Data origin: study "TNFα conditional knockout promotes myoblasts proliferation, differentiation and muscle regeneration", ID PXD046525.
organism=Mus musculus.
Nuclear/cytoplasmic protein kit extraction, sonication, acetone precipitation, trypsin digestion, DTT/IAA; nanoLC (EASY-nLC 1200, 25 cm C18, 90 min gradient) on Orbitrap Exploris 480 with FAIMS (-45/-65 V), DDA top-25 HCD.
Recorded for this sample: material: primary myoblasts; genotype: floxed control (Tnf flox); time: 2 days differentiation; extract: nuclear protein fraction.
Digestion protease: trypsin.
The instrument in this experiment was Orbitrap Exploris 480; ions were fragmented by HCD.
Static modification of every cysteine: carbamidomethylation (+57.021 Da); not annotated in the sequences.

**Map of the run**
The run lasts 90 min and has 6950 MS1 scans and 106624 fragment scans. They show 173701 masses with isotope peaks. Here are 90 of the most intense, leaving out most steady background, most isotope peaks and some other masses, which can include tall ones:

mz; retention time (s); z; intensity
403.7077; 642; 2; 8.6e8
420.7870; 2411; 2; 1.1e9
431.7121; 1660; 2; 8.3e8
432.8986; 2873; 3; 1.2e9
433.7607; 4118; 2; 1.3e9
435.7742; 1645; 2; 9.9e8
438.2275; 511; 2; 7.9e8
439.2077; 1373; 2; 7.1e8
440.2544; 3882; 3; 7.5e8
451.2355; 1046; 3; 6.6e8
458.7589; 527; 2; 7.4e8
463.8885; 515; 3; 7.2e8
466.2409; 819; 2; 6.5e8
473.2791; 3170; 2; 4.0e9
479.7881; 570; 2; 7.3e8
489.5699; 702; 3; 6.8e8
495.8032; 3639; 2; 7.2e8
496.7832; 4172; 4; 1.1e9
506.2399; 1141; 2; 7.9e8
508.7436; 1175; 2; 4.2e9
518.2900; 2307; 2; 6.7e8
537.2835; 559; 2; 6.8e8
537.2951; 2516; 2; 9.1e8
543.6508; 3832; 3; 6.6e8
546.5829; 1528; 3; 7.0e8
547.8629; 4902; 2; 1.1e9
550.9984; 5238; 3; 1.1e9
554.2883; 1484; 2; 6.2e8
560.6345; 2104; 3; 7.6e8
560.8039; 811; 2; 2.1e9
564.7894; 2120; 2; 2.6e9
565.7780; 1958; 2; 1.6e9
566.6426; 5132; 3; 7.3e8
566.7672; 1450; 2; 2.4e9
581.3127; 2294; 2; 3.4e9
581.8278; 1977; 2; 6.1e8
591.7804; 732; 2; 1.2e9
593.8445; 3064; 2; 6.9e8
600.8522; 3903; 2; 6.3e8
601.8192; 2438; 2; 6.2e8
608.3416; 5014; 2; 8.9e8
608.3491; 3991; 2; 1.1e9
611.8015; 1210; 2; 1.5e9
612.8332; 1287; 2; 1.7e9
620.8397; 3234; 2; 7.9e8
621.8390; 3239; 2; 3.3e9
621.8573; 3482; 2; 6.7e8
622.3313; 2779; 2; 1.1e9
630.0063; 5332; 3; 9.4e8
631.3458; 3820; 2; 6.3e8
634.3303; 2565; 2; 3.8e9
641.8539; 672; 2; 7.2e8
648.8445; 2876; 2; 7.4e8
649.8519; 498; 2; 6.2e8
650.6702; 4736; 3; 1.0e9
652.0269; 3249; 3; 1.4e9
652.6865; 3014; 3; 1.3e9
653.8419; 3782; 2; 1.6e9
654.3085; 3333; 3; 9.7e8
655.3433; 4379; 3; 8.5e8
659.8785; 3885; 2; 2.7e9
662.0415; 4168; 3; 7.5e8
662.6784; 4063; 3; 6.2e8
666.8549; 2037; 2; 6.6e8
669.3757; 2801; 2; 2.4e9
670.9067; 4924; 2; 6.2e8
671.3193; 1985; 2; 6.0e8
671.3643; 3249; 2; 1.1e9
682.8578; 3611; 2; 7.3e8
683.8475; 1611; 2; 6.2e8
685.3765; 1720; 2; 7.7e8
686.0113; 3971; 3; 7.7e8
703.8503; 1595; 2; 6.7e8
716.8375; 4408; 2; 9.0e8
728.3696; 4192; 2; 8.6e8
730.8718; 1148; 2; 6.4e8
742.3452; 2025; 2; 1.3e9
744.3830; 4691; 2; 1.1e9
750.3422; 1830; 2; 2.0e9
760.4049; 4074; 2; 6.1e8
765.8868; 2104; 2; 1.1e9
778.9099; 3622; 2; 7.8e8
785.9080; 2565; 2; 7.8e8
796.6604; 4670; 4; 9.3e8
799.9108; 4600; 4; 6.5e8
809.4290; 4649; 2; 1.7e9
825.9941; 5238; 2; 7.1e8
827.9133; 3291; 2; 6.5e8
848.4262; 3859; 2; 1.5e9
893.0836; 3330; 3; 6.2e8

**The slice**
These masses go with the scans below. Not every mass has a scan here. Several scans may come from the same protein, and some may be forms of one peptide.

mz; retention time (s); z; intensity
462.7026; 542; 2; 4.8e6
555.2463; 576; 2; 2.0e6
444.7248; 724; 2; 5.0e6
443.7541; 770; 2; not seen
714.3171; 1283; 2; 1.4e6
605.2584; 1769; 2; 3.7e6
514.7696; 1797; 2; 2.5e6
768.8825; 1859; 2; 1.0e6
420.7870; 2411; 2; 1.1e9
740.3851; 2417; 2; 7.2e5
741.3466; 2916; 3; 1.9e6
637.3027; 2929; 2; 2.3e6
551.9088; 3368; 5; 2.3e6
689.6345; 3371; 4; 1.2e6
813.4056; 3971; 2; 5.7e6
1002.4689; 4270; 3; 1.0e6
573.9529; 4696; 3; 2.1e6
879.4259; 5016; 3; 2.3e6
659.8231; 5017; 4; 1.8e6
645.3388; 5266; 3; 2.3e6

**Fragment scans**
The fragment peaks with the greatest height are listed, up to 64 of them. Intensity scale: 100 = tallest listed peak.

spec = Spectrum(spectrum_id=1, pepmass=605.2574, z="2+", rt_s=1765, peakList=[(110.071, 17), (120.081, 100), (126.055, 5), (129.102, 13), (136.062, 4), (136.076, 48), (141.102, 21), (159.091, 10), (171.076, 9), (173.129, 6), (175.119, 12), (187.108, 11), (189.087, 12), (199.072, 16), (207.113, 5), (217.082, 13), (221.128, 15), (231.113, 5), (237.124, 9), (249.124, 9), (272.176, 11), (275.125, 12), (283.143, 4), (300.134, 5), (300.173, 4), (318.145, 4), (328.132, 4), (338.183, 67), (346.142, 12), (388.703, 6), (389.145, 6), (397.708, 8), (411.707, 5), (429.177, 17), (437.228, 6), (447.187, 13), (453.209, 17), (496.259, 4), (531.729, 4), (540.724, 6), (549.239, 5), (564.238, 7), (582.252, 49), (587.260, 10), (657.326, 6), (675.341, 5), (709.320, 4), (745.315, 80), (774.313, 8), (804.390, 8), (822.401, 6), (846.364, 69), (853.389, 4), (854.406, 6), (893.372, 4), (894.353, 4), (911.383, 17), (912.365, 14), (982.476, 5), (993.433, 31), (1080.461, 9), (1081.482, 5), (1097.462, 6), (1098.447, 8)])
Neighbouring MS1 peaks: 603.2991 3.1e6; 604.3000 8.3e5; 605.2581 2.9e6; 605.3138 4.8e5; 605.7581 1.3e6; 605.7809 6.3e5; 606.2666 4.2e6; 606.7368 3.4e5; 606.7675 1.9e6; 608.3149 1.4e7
Possible sequences:
- ESFTYEDYR 0.99
From: Actin-histidine N-methyltransferase (Setd3, Q91WC0)
Interpreted peaks:
120.081  Imm-F
136.076  Imm-Y
175.119  y1
189.087  a2
199.072  b2-H2O
217.082  b2
221.128  int(FT-CO)
231.113  int(FT-H2O)
249.124  int(FT)
338.183  y2
346.142  b3-H2O
447.187  b4-H2O
453.209  y3
531.729  y8-H2O^2
564.238  y4-H2O
582.252  y4
745.315  y5
846.364  y6
993.433  y7
1080.461  y8

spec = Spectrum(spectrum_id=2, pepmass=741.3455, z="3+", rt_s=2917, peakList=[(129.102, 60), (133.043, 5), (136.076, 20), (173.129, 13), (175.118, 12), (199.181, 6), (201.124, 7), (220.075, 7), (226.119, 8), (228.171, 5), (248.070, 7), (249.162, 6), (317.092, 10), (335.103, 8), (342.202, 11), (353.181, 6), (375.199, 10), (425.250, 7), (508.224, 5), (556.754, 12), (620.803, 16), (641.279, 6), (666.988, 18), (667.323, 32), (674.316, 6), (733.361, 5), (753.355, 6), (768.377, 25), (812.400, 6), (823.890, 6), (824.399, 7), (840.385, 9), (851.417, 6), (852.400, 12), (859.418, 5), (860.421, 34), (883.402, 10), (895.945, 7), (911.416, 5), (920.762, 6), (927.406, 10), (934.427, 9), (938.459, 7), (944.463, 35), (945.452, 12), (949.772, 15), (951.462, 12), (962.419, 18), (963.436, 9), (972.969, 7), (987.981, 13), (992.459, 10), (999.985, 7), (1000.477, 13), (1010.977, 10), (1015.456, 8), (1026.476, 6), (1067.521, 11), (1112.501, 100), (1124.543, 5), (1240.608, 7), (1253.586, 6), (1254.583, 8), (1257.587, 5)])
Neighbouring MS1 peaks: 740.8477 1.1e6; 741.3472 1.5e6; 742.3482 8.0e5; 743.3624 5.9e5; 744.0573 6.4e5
Possible sequences:
- CSSPAPSPGKEWEEYTQIR 0.99
From: Actin-histidine N-methyltransferase (Setd3, Q91WC0)
Interpreted peaks:
133.043  a1
136.076  Imm-Y
175.118  y1
220.075  a2
248.070  b2
317.092  b3-H2O
335.103  b3
353.181  int(SPAP)
768.377  y12^2
851.417  y14-H2O^2
860.421  y14^2
895.945  y15^2
938.459  y7
944.463  y16^2
987.981  y17^2
1015.456  b18-H2O^2
1124.543  y8
1253.586  y9
1254.583  y9 13C

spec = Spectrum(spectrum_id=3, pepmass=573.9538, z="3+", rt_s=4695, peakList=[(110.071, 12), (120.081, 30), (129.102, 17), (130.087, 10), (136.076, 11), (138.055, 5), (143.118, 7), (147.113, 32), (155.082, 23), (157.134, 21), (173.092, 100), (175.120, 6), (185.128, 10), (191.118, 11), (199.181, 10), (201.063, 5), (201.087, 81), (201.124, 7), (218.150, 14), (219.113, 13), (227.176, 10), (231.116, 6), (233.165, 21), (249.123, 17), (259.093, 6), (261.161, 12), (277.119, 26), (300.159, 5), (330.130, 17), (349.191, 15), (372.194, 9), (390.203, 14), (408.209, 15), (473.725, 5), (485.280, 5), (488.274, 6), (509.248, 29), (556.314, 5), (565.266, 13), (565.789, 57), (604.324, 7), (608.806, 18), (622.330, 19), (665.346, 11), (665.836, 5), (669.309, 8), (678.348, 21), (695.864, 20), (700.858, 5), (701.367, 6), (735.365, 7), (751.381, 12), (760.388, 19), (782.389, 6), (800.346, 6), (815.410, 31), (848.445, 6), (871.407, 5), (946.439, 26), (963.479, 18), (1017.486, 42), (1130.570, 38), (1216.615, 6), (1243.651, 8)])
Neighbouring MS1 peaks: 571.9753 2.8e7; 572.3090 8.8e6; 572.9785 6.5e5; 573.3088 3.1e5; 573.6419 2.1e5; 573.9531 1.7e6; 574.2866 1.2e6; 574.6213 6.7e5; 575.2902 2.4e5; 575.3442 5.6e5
Possible sequences:
- AEEFILAMHLTDMAK 0.99
From: Intersectin-2 (Itsn2, Q9Z0R6)
Interpreted peaks:
110.071  Imm-H
120.081  Imm-F
129.102  y1-H2O
130.087  y1-NH3
147.113  y1
157.134  int(LA-CO)
173.092  a2
185.128  int(LA)
199.181  int(IL-CO)
201.087  b2
201.124  y2-NH3
218.150  y2
227.176  int(IL)
233.165  int(FI-CO)
249.123  int(EF-CO)
259.093  int(EE)
261.161  int(FI)
277.119  int(EF)
330.130  b3
349.191  y3
372.194  int(EFI-H2O)
390.203  int(EFI)
408.209  y7^2
473.725  y8^2
509.248  y9^2
565.266  y5
565.789  y10^2
622.330  y11^2
678.348  y6
695.864  y12^2
751.381  y13-H2O^2
760.388  y13^2
815.410  y7
946.439  y8
1017.486  y9
1130.570  y10
1243.651  y11

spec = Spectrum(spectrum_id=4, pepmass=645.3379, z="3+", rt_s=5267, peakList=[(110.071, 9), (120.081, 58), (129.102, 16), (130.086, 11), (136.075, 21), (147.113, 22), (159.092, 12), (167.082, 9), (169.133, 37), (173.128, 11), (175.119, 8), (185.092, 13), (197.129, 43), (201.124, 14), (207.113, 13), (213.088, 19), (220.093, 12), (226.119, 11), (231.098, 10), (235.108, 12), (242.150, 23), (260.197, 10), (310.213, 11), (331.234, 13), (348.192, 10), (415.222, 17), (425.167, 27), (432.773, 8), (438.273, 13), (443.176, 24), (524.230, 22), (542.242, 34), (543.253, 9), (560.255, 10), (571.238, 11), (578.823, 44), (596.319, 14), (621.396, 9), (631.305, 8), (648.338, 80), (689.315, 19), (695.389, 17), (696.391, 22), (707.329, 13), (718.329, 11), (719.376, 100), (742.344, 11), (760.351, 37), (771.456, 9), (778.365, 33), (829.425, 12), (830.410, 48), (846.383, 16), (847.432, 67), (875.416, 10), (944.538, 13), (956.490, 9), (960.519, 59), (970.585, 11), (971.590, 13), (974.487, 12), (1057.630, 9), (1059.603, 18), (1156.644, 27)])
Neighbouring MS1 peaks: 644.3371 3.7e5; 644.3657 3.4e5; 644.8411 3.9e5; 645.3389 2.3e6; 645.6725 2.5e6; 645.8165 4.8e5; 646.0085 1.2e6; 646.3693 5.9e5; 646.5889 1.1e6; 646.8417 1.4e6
Possible sequences:
- ETETVFAPVIQAGMEALK 0.99
From: SEC24 homolog C, COPII coat complex component (Sec24c, G3X972)
Interpreted peaks:
120.081  Imm-F
129.102  y1-H2O
130.086  y1-NH3
147.113  y1
169.133  int(PV-CO)
173.128  int(TV-CO)
197.129  int(PV)
201.124  int(TV)
213.088  b2-H2O
231.098  b2
242.150  int(IQ)
260.197  y2
310.213  int(PVI)
331.234  y3
348.192  int(TVF)
438.273  int(PVIQ)
443.176  b4-H2O
542.242  b5-H2O
560.255  b5
578.823  y11^2
631.305  y6-NH3
648.338  y6
689.315  b6-H2O
707.329  b6
719.376  y7
760.351  b7-H2O
778.365  b7
829.425  y8-H2O
830.410  y8-NH3
847.432  y8
875.416  b8
960.519  y9
974.487  b9
1156.644  y11

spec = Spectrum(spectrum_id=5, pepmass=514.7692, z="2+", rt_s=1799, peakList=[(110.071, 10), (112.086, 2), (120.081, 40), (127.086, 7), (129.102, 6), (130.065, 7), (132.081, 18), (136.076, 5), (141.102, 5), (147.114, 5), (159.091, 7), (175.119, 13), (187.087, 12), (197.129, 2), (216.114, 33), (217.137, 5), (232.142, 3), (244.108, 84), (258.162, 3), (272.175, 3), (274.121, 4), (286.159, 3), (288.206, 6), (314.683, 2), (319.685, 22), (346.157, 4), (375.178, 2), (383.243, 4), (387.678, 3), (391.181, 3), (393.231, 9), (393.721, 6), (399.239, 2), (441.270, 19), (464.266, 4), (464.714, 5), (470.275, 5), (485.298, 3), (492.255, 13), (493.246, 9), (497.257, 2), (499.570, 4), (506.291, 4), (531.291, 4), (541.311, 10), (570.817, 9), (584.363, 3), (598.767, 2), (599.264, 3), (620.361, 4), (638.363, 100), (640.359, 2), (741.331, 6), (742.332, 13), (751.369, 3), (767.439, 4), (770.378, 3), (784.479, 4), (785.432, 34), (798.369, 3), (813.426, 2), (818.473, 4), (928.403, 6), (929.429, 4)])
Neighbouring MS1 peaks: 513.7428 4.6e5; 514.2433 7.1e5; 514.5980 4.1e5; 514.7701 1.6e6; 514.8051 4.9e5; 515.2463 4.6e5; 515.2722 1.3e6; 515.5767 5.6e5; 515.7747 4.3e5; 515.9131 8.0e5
Possible sequences:
- GWFPASHVK 0.99
From: Intersectin-2 (Itsn2, Q9Z0R6)
Interpreted peaks:
110.071  Imm-H
120.081  Imm-F
129.102  y1-H2O
147.114  y1
159.091  Imm-W
216.114  a2
244.108  b2
319.685  y6^2
383.243  y3
391.181  b3
470.275  y4
492.255  int(PASHV)
541.311  y5
620.361  y6-H2O
638.363  y6
785.432  y7

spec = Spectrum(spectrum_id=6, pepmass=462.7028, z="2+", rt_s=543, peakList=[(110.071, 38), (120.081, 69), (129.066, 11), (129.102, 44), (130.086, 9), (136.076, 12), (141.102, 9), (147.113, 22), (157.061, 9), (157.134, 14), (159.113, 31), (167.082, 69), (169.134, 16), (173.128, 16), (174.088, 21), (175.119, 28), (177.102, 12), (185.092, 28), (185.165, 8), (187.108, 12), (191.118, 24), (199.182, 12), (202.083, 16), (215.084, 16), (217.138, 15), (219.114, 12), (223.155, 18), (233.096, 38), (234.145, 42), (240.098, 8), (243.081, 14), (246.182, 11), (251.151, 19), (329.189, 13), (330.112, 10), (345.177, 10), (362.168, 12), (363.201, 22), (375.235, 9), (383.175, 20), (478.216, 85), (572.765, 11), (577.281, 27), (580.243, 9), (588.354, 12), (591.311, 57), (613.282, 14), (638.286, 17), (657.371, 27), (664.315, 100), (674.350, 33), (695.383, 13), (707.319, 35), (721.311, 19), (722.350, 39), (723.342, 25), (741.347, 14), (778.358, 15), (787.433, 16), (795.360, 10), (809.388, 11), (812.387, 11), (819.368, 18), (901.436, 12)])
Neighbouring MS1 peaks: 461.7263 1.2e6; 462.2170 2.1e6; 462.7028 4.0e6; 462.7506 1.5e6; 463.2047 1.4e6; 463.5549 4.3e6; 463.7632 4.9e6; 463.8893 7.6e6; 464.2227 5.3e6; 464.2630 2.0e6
Possible sequences:
- EMSVDESK 0.99
From: Leiomodin-1 (Lmod1, Q8BVA4)
Interpreted peaks:
129.102  y1-H2O
130.086  y1-NH3
147.113  y1
233.096  a2
234.145  y2
243.081  b2-H2O
330.112  b3-H2O
345.177  y3-H2O
478.216  y4
577.281  y5
664.315  y6
795.360  y7

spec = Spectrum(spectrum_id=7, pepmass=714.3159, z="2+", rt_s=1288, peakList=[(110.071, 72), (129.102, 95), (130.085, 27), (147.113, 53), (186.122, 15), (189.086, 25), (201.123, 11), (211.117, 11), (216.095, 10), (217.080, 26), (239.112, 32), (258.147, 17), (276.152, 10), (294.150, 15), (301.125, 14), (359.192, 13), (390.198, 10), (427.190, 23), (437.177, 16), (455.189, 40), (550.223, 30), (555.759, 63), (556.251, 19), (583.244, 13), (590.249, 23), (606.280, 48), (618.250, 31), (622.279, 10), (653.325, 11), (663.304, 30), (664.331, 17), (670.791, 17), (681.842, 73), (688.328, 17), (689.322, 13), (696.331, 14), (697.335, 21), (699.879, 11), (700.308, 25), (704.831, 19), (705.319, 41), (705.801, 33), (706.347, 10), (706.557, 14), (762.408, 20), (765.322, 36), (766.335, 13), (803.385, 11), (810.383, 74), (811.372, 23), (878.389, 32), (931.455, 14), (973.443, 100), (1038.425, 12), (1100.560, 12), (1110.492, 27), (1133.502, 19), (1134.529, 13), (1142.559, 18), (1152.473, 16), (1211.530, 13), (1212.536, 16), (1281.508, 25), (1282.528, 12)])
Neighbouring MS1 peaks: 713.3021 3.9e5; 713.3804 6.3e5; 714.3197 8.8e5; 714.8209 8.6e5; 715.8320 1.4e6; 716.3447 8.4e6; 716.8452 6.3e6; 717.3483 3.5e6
Possible sequences:
- SETHYFLCNEK 0.99
From: Complement component C1q receptor (Cd93, O89103)
Interpreted peaks:
110.071  Imm-H
129.102  y1-H2O
130.085  y1-NH3
147.113  y1
189.086  a2
211.117  int(TH-CO)
217.080  b2
239.112  int(TH)
258.147  y2-H2O
276.152  y2
301.125  int(HY)
390.198  y3
427.190  a4
437.177  b4-H2O
455.189  b4
550.223  y4
555.759  y8^2
590.249  a5
606.280  y9^2
618.250  b5
663.304  y5
670.791  y10^2
705.319  parent-H2O^2
705.801  parent-NH3^2
765.322  b6
810.383  y6
878.389  b7
973.443  y7
1038.425  b8
1110.492  y8
1152.473  b9
1211.530  y9
1212.536  y9 13C
1281.508  b10

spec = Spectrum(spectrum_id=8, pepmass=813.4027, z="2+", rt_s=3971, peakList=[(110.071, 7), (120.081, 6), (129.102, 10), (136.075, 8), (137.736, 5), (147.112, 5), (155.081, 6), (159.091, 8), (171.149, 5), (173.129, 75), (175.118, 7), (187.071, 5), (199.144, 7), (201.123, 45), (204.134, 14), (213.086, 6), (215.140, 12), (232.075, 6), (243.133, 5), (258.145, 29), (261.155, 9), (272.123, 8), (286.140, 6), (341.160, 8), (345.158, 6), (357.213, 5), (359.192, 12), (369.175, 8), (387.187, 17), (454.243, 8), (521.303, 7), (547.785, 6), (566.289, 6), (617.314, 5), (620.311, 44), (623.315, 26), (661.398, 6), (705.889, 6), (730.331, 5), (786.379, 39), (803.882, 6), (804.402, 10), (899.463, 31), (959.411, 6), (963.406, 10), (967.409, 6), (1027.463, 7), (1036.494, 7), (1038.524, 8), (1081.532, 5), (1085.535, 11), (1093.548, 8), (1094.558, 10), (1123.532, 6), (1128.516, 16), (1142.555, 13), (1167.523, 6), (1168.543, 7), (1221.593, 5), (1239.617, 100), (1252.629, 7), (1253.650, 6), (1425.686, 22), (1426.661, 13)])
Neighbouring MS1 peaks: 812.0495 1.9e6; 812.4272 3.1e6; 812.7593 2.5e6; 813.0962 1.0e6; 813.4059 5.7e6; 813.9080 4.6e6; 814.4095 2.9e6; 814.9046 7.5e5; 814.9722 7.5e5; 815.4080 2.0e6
Possible sequences:
- TVGEPGWLYGSFQGK 0.99
From: Intersectin-2 (Itsn2, Q9Z0R6)
Interpreted peaks:
120.081  Imm-F
129.102  y1-H2O
136.075  Imm-Y
147.112  y1
155.081  int(PG)
159.091  Imm-W
173.129  a2
187.071  int(GE)
201.123  b2
204.134  y2
258.145  b3
286.140  int(VGE)
341.160  int(PGW)
359.192  a4
369.175  b4-H2O
387.187  b4
454.243  int(PGWL)
566.289  y5
620.311  y11^2
623.315  y6
786.379  y7
804.402  parent-H2O^2
899.463  y8
1085.535  y9
1142.555  y10
1239.617  y11
1425.686  y13

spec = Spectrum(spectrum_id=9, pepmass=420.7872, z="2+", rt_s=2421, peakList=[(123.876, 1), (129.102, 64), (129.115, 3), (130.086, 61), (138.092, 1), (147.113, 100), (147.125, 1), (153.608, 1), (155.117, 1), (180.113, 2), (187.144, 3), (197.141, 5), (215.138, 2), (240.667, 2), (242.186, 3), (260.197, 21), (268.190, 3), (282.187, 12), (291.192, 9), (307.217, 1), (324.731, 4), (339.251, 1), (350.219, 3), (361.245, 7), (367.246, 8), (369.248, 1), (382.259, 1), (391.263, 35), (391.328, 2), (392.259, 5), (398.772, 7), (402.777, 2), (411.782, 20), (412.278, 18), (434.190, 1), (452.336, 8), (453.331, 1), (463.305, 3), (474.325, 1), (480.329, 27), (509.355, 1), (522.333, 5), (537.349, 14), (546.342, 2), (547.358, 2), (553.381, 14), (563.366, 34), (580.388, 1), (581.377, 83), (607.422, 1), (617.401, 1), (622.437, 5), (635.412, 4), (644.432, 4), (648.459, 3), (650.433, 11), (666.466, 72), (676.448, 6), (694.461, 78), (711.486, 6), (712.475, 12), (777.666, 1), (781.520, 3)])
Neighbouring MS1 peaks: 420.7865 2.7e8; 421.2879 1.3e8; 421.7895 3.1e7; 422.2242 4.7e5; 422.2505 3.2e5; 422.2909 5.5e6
Possible sequences:
- PRILTLK 0.80
From: Uncharacterized protein (Q3U022), if the peptide is right
Interpreted peaks:
129.102  y1-H2O
129.115  Imm-R
130.086  y1-NH3
147.113  y1
187.144  int(LT-CO)
215.138  int(LT)
240.667  b4^2
242.186  y2-H2O
260.197  y2
282.187  b5-H2O^2
291.192  b5^2
339.251  a3
350.219  b3-NH3
361.245  y3
367.246  b3
411.782  parent-H2O^2
412.278  parent-NH3^2
452.336  a4
463.305  b4-NH3
474.325  y4
480.329  b4
553.381  a5
563.366  b5-H2O
581.377  b5
666.466  a6
676.448  b6-H2O
694.461  b6

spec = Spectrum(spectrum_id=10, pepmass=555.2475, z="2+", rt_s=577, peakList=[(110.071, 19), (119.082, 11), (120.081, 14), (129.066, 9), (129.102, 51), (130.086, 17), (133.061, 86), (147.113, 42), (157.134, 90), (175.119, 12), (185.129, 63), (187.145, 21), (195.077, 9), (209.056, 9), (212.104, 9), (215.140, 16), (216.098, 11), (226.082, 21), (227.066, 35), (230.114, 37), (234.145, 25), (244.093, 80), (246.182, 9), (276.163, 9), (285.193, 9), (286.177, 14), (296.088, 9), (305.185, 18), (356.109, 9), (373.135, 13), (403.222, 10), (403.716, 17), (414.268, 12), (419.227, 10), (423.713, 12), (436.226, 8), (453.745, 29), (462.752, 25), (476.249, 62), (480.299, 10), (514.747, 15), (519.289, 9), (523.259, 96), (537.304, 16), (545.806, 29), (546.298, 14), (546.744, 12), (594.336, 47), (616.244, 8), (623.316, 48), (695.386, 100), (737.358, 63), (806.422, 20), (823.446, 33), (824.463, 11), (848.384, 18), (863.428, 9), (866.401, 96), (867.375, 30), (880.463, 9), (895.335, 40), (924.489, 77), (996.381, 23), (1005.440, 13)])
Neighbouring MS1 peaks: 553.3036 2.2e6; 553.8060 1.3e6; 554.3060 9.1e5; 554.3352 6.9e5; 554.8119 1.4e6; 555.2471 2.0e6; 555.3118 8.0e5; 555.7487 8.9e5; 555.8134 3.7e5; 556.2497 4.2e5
Possible sequences:
- DQENFGNASK 0.99
From: Intersectin-2 (Itsn2, Q9Z0R6)
Interpreted peaks:
120.081  Imm-F
129.102  y1-H2O
130.086  y1-NH3
147.113  y1
216.098  a2
226.082  b2-H2O
227.066  b2-NH3
230.114  y5-NH3^2
234.145  y2
244.093  b2
305.185  y3
356.109  b3-NH3
373.135  b3
419.227  y4
476.249  y5
616.244  b5-H2O
623.316  y6
737.358  y7
848.384  y8-H2O
866.401  y8
Probable second peptide in the scan: ALTQTGGPHVK, 2+, precursor 554.81. Ions: b2 185.129, y2 246.182, b3 286.177, y6 594.336, y7 695.386, y8 823.446, y9 924.489

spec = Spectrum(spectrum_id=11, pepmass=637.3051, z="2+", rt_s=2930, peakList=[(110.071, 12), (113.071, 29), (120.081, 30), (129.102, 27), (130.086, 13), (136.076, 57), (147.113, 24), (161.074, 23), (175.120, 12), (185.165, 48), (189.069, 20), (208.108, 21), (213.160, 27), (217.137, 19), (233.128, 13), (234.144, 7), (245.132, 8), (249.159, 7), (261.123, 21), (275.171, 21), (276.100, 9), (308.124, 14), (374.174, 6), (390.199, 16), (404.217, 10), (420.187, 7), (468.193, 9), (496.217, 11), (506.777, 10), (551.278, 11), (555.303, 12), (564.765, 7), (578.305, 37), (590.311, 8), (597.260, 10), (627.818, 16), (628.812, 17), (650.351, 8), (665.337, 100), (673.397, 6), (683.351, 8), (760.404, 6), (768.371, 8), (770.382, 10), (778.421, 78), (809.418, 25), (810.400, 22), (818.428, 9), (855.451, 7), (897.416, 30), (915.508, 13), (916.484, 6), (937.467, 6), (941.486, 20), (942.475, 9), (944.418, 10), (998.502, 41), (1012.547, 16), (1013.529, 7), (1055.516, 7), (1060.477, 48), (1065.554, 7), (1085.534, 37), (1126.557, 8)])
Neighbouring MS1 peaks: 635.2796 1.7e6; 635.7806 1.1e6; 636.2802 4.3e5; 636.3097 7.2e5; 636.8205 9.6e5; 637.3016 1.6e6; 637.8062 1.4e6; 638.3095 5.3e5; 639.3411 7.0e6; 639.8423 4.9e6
Possible sequences:
- GMSGYLSGFQAR 0.99
From: Intersectin-2 (Itsn2, Q9Z0R6)
Interpreted peaks:
120.081  Imm-F
136.076  Imm-Y
161.074  a2
175.120  y1
189.069  b2
276.100  b3
308.124  int(SGY)
420.187  int(SGFQ)
578.305  y5
665.337  y6
760.404  y7-H2O
778.421  y7
941.486  y8
998.502  y9
1085.534  y10

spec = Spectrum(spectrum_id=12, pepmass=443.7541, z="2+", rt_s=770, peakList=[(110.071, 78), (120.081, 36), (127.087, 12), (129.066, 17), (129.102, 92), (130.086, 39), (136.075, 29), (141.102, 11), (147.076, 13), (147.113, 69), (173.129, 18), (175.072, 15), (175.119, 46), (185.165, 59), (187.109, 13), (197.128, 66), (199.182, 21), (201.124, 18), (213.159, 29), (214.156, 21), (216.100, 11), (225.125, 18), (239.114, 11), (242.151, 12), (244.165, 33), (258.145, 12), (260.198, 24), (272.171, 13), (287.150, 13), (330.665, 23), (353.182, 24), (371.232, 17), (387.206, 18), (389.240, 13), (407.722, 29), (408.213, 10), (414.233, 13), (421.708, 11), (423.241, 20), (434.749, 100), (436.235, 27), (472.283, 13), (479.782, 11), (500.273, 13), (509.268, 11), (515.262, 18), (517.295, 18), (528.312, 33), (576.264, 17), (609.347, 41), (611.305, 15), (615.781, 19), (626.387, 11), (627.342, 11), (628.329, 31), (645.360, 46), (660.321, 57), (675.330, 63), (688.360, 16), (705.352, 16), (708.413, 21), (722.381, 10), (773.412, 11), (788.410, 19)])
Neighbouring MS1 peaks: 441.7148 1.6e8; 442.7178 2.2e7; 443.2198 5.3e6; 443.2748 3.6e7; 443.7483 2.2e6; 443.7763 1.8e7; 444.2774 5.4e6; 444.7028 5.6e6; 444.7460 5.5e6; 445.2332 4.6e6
Possible sequences:
- QLQQELK 0.99
From: Intersectin-2 (Itsn2, Q9Z0R6)
Interpreted peaks:
129.102  y1-H2O
130.086  y1-NH3
147.113  y1
214.156  a2
225.125  b2-NH3
242.151  b2
260.198  y2
353.182  b3-NH3
371.232  y3-H2O
389.240  y3
434.749  parent-H2O^2
500.273  y4-NH3
517.295  y4
627.342  y5-H2O
628.329  y5-NH3
645.360  y5
722.381  b6-H2O

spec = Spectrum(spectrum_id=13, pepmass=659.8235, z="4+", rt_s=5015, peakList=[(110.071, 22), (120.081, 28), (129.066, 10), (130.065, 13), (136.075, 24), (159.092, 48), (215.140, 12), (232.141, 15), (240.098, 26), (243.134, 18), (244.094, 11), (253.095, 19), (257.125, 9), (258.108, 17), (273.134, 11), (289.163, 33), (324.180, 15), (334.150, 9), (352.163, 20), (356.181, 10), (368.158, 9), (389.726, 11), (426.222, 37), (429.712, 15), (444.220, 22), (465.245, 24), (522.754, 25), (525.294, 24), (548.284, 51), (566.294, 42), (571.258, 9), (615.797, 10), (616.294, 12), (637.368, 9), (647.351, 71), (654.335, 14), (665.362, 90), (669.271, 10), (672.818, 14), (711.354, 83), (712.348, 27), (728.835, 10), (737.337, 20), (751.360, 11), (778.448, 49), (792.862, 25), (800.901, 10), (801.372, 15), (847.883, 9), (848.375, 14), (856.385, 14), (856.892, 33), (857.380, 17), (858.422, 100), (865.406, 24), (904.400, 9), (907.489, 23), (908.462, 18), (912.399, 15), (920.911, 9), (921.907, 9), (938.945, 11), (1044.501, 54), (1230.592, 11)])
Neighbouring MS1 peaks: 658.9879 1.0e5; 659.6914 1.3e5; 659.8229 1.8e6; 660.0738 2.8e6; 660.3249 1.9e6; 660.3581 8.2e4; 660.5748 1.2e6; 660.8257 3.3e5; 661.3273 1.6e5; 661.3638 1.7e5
Possible sequences:
- HDVITVLEQQENWWFGEVHGGR 0.99
From: Intersectin-2 (Itsn2, Q9Z0R6)
Interpreted peaks:
110.071  Imm-H
120.081  Imm-F
159.092  Imm-W
215.140  int(IT)
232.141  y2
240.098  int(EQ-H2O)
243.134  int(LE)
244.094  int(EN)
253.095  b2
257.125  int(QQ)
258.108  int(EQ)
289.163  y3
324.180  b6-H2O^2
334.150  b3-H2O
352.163  b3
356.181  y7^2
389.726  b7^2
426.222  y4
429.712  y8^2
465.245  b4
522.754  y9^2
525.294  y5
548.284  b5-H2O
566.294  b5
615.797  y10^2
616.294  y10^2 13C
637.368  a6
647.351  b6-H2O
654.335  y6
665.362  b6
672.818  y11^2
711.354  y7
728.835  y12-NH3^2
737.337  y12^2
778.448  b7
792.862  y13-NH3^2
801.372  y13^2
856.385  y14-H2O^2
856.892  y14-NH3^2
858.422  y8
865.406  y14^2
907.489  b8
920.911  y15-H2O^2
1044.501  y9
1230.592  y10

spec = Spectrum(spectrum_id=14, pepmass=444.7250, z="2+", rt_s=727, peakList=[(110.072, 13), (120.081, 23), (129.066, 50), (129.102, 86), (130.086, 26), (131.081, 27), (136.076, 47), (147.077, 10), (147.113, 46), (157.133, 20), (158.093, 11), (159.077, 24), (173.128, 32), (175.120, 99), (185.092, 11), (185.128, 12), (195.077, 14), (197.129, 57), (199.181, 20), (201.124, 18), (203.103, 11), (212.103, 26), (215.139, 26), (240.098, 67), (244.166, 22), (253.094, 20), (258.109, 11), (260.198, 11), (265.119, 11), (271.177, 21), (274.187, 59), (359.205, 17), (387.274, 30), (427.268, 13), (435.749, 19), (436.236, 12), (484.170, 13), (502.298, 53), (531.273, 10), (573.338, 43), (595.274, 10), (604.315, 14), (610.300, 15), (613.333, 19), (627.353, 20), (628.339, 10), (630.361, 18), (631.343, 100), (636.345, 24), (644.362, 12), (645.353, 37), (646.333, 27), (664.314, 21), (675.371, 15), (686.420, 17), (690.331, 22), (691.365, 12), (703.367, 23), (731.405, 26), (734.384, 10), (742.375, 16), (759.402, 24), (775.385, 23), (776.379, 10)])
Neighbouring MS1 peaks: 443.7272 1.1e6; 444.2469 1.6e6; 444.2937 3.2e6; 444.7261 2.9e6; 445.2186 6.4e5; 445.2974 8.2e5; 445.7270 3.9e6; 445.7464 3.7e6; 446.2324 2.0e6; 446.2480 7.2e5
Possible sequences:
- EQEDIVR 0.99
From: Intersectin-2 (Itsn2, Q9Z0R6)
Interpreted peaks:
158.093  y1-NH3
175.120  y1
240.098  b2-H2O
258.109  b2
274.187  y2
387.274  y3
484.170  b4-H2O
502.298  y4
613.333  y5-H2O
631.343  y5
742.375  y6-NH3
759.402  y6

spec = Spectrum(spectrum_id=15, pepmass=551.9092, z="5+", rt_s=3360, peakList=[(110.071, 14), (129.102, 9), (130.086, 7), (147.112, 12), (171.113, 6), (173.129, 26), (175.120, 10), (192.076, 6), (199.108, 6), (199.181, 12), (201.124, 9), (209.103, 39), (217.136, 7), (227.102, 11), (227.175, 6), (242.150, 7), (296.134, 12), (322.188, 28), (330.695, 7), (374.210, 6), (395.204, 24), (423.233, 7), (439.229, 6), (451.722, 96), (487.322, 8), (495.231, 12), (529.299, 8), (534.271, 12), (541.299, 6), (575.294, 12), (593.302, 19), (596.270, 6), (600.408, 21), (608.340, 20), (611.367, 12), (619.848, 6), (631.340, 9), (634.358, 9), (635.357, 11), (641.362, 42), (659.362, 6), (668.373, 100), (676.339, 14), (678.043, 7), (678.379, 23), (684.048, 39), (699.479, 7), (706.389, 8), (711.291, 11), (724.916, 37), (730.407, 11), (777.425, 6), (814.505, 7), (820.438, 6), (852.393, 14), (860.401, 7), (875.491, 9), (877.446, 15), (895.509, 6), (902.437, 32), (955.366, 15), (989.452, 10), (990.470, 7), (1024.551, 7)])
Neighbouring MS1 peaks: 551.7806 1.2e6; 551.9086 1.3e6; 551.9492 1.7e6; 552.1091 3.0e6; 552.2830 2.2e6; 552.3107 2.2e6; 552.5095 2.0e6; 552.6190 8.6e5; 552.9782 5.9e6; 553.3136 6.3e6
Possible sequences:
- ASHVPTLQVLRPGLVVVHTEDGTTTK 0.90
From: ATP synthase F(1) complex subunit delta, mitochondrial (Atp5f1d, Q9D3D9)
Interpreted peaks:
110.071  Imm-H
129.102  y1-H2O
130.086  y1-NH3
147.112  y1
296.134  b3
395.204  b4
495.231  y9^2
575.294  b6-H2O
593.302  b6
608.340  y17^3
641.362  y18^3
684.048  y19^3
706.389  b7
852.393  y8
989.452  y9

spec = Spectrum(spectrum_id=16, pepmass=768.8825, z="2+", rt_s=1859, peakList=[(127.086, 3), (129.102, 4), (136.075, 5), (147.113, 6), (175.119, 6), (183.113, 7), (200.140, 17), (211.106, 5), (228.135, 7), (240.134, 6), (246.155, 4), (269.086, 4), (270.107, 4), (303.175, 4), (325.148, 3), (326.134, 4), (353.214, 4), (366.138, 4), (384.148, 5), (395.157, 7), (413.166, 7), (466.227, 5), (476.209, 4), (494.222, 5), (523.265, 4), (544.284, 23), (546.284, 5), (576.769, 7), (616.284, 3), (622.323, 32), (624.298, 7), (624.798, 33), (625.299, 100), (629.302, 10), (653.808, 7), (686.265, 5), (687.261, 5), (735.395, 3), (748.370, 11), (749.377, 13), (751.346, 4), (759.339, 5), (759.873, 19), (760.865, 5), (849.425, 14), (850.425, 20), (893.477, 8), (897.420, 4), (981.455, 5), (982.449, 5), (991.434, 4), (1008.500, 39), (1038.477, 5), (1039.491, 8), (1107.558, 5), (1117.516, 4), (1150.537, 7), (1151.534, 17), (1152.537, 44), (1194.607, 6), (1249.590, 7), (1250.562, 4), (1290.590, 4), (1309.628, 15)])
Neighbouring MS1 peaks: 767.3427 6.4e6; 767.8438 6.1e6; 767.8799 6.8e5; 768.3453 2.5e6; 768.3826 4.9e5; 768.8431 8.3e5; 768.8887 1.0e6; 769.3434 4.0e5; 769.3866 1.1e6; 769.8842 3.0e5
Possible sequences:
- QVDSVN(deam)GTLPSYQK 0.99
From: Intersectin-2 (Itsn2, Q9Z0R6)
Interpreted peaks:
129.102  y1-H2O
136.075  Imm-Y
147.113  y1
200.140  a2
211.106  b2-NH3
228.135  b2
325.148  b3-H2O
326.134  b3-NH3
413.166  b4-NH3
622.323  y5
735.395  y6
759.873  parent-H2O^2
893.477  y8
897.420  b9-H2O
1008.500  y9
1107.558  y10
1194.607  y11
1309.628  y12

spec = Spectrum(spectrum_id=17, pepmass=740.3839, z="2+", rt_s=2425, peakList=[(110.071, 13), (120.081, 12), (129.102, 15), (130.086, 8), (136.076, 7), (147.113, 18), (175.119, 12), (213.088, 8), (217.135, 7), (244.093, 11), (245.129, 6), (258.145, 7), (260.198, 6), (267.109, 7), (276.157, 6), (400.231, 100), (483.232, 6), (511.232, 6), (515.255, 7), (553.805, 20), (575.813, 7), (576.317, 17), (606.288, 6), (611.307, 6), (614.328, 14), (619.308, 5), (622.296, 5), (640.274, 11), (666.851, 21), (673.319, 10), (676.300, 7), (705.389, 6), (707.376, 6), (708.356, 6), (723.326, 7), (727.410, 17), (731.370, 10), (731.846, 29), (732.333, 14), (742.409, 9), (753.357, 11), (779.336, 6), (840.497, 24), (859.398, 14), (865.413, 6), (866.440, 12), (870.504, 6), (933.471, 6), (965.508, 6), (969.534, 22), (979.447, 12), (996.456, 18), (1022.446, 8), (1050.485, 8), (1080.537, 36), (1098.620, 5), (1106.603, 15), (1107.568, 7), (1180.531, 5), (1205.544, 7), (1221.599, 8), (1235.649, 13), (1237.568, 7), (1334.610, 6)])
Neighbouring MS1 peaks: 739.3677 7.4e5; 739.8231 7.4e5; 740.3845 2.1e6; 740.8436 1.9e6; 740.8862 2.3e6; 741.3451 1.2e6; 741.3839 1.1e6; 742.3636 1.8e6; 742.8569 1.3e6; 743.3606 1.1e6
Possible sequences:
- FPEHELIVDPQR 0.99
From: Hypoxia up-regulated protein 1 (Hyou1, Q9JKR6)
Interpreted peaks:
110.071  Imm-H
120.081  Imm-F
175.119  y1
213.088  int(DP)
217.135  a2
245.129  b2
267.109  int(EH)
400.231  y3
483.232  a4
511.232  b4
515.255  y4
553.805  y9^2
606.288  int(PEHEL)
614.328  y5
640.274  b5
666.851  y11^2
727.410  y6
731.370  parent-H2O^2
753.357  b6
840.497  y7
866.440  b7
965.508  b8
969.534  y8
1080.537  b9
1106.603  y9
1235.649  y10

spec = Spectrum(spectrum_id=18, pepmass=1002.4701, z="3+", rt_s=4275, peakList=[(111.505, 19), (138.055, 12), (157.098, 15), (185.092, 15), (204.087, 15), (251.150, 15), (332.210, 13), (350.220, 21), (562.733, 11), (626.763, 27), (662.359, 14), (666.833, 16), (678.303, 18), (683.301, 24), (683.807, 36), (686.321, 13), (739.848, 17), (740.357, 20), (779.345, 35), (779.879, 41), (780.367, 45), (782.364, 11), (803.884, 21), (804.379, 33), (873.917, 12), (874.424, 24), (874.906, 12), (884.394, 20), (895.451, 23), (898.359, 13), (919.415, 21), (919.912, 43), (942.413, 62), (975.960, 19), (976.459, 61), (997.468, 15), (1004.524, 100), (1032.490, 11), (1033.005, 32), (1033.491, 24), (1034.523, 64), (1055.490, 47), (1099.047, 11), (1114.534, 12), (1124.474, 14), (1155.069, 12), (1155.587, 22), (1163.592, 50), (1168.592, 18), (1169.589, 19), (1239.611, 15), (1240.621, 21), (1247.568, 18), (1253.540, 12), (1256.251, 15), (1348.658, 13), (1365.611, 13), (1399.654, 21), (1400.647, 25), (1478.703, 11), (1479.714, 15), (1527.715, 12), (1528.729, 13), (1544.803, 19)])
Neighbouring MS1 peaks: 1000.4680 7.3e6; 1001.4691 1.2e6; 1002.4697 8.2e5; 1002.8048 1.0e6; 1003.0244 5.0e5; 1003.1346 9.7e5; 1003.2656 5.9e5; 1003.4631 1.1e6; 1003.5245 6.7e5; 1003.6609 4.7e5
Possible sequences:
- HDDRLNEEN(deam)GALLQCALLYTSCAGQR 0.80
- HDDRLN(deam)EENGALLQCALLYTSCAGQR 0.05
From: SEC24 homolog C, COPII coat complex component (Sec24c, G3X972)
Interpreted peaks (best match):
562.733  b9^2
626.763  b11^2
678.303  y6
683.301  b12^2
683.807  b12^2 13C
739.848  b13^2
779.345  y7
803.884  b14^2
804.379  b14^2 13C
919.415  b16^2
919.912  b16^2 13C
942.413  y8
975.960  b17^2
1032.490  b18^2
1055.490  y9
1124.474  b9
1168.592  y10
1169.589  y10 13C
1239.611  y11
1240.621  y11 13C
1365.611  b12
1399.654  y12
1400.647  y12 13C
1478.703  b13
1479.714  b13 13C
1527.715  y13
1528.729  y13 13C

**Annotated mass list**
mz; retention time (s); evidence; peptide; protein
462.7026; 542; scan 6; EMSVDESK; Lmod1
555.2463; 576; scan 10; DQENFGNASK; Itsn2
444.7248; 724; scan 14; EQEDIVR; Itsn2
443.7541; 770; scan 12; QLQQELK; Itsn2
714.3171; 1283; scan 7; SETHYFLCNEK; Cd93
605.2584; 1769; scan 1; ESFTYEDYR; Setd3
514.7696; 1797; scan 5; GWFPASHVK; Itsn2
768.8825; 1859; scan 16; QVDSVN(deam)GTLPSYQK; Itsn2
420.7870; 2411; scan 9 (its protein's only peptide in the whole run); PRILTLK (uncertain); Uncharacterized protein (Q3U022), if the peptide is right (rests on one peptide)
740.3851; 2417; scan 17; FPEHELIVDPQR; Hyou1
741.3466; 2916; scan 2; CSSPAPSPGKEWEEYTQIR; Setd3
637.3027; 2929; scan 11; GMSGYLSGFQAR; Itsn2
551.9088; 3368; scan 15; ASHVPTLQVLRPGLVVVHTEDGTTTK; Atp5f1d
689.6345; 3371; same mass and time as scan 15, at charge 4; ASHVPTLQVLRPGLVVVHTEDGTTTK; Atp5f1d
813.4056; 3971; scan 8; TVGEPGWLYGSFQGK; Itsn2
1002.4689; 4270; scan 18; HDDRLNEEN(deam)GALLQCALLYTSCAGQR (site uncertain); Sec24c
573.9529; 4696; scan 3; AEEFILAMHLTDMAK; Itsn2
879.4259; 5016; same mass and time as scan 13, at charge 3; HDVITVLEQQENWWFGEVHGGR; Itsn2
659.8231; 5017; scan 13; HDVITVLEQQENWWFGEVHGGR; Itsn2
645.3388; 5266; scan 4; ETETVFAPVIQAGMEALK; Sec24c

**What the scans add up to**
- Scans 1 and 2: 2 peptides of Actin-histidine N-methyltransferase (Setd3, Q91WC0). These scans cover residues 36-54 and 237-245 of its 594 residues.
- Scans 3, 5, 8, 10, 11, 12, 13, 14 and 16: 9 peptides of Intersectin-2 (Itsn2, Q9Z0R6). These scans cover residues 259-270, 300-314, 337-350, 478-484, 540-546, 751-765, 876-897, 999-1008 and 1066-1074 of its 1659 residues.
- Scans 4 and 18: 2 peptides of SEC24 homolog C, COPII coat complex component (Sec24c, G3X972). These scans cover residues 616-633 and 797-822 of its 1096 residues.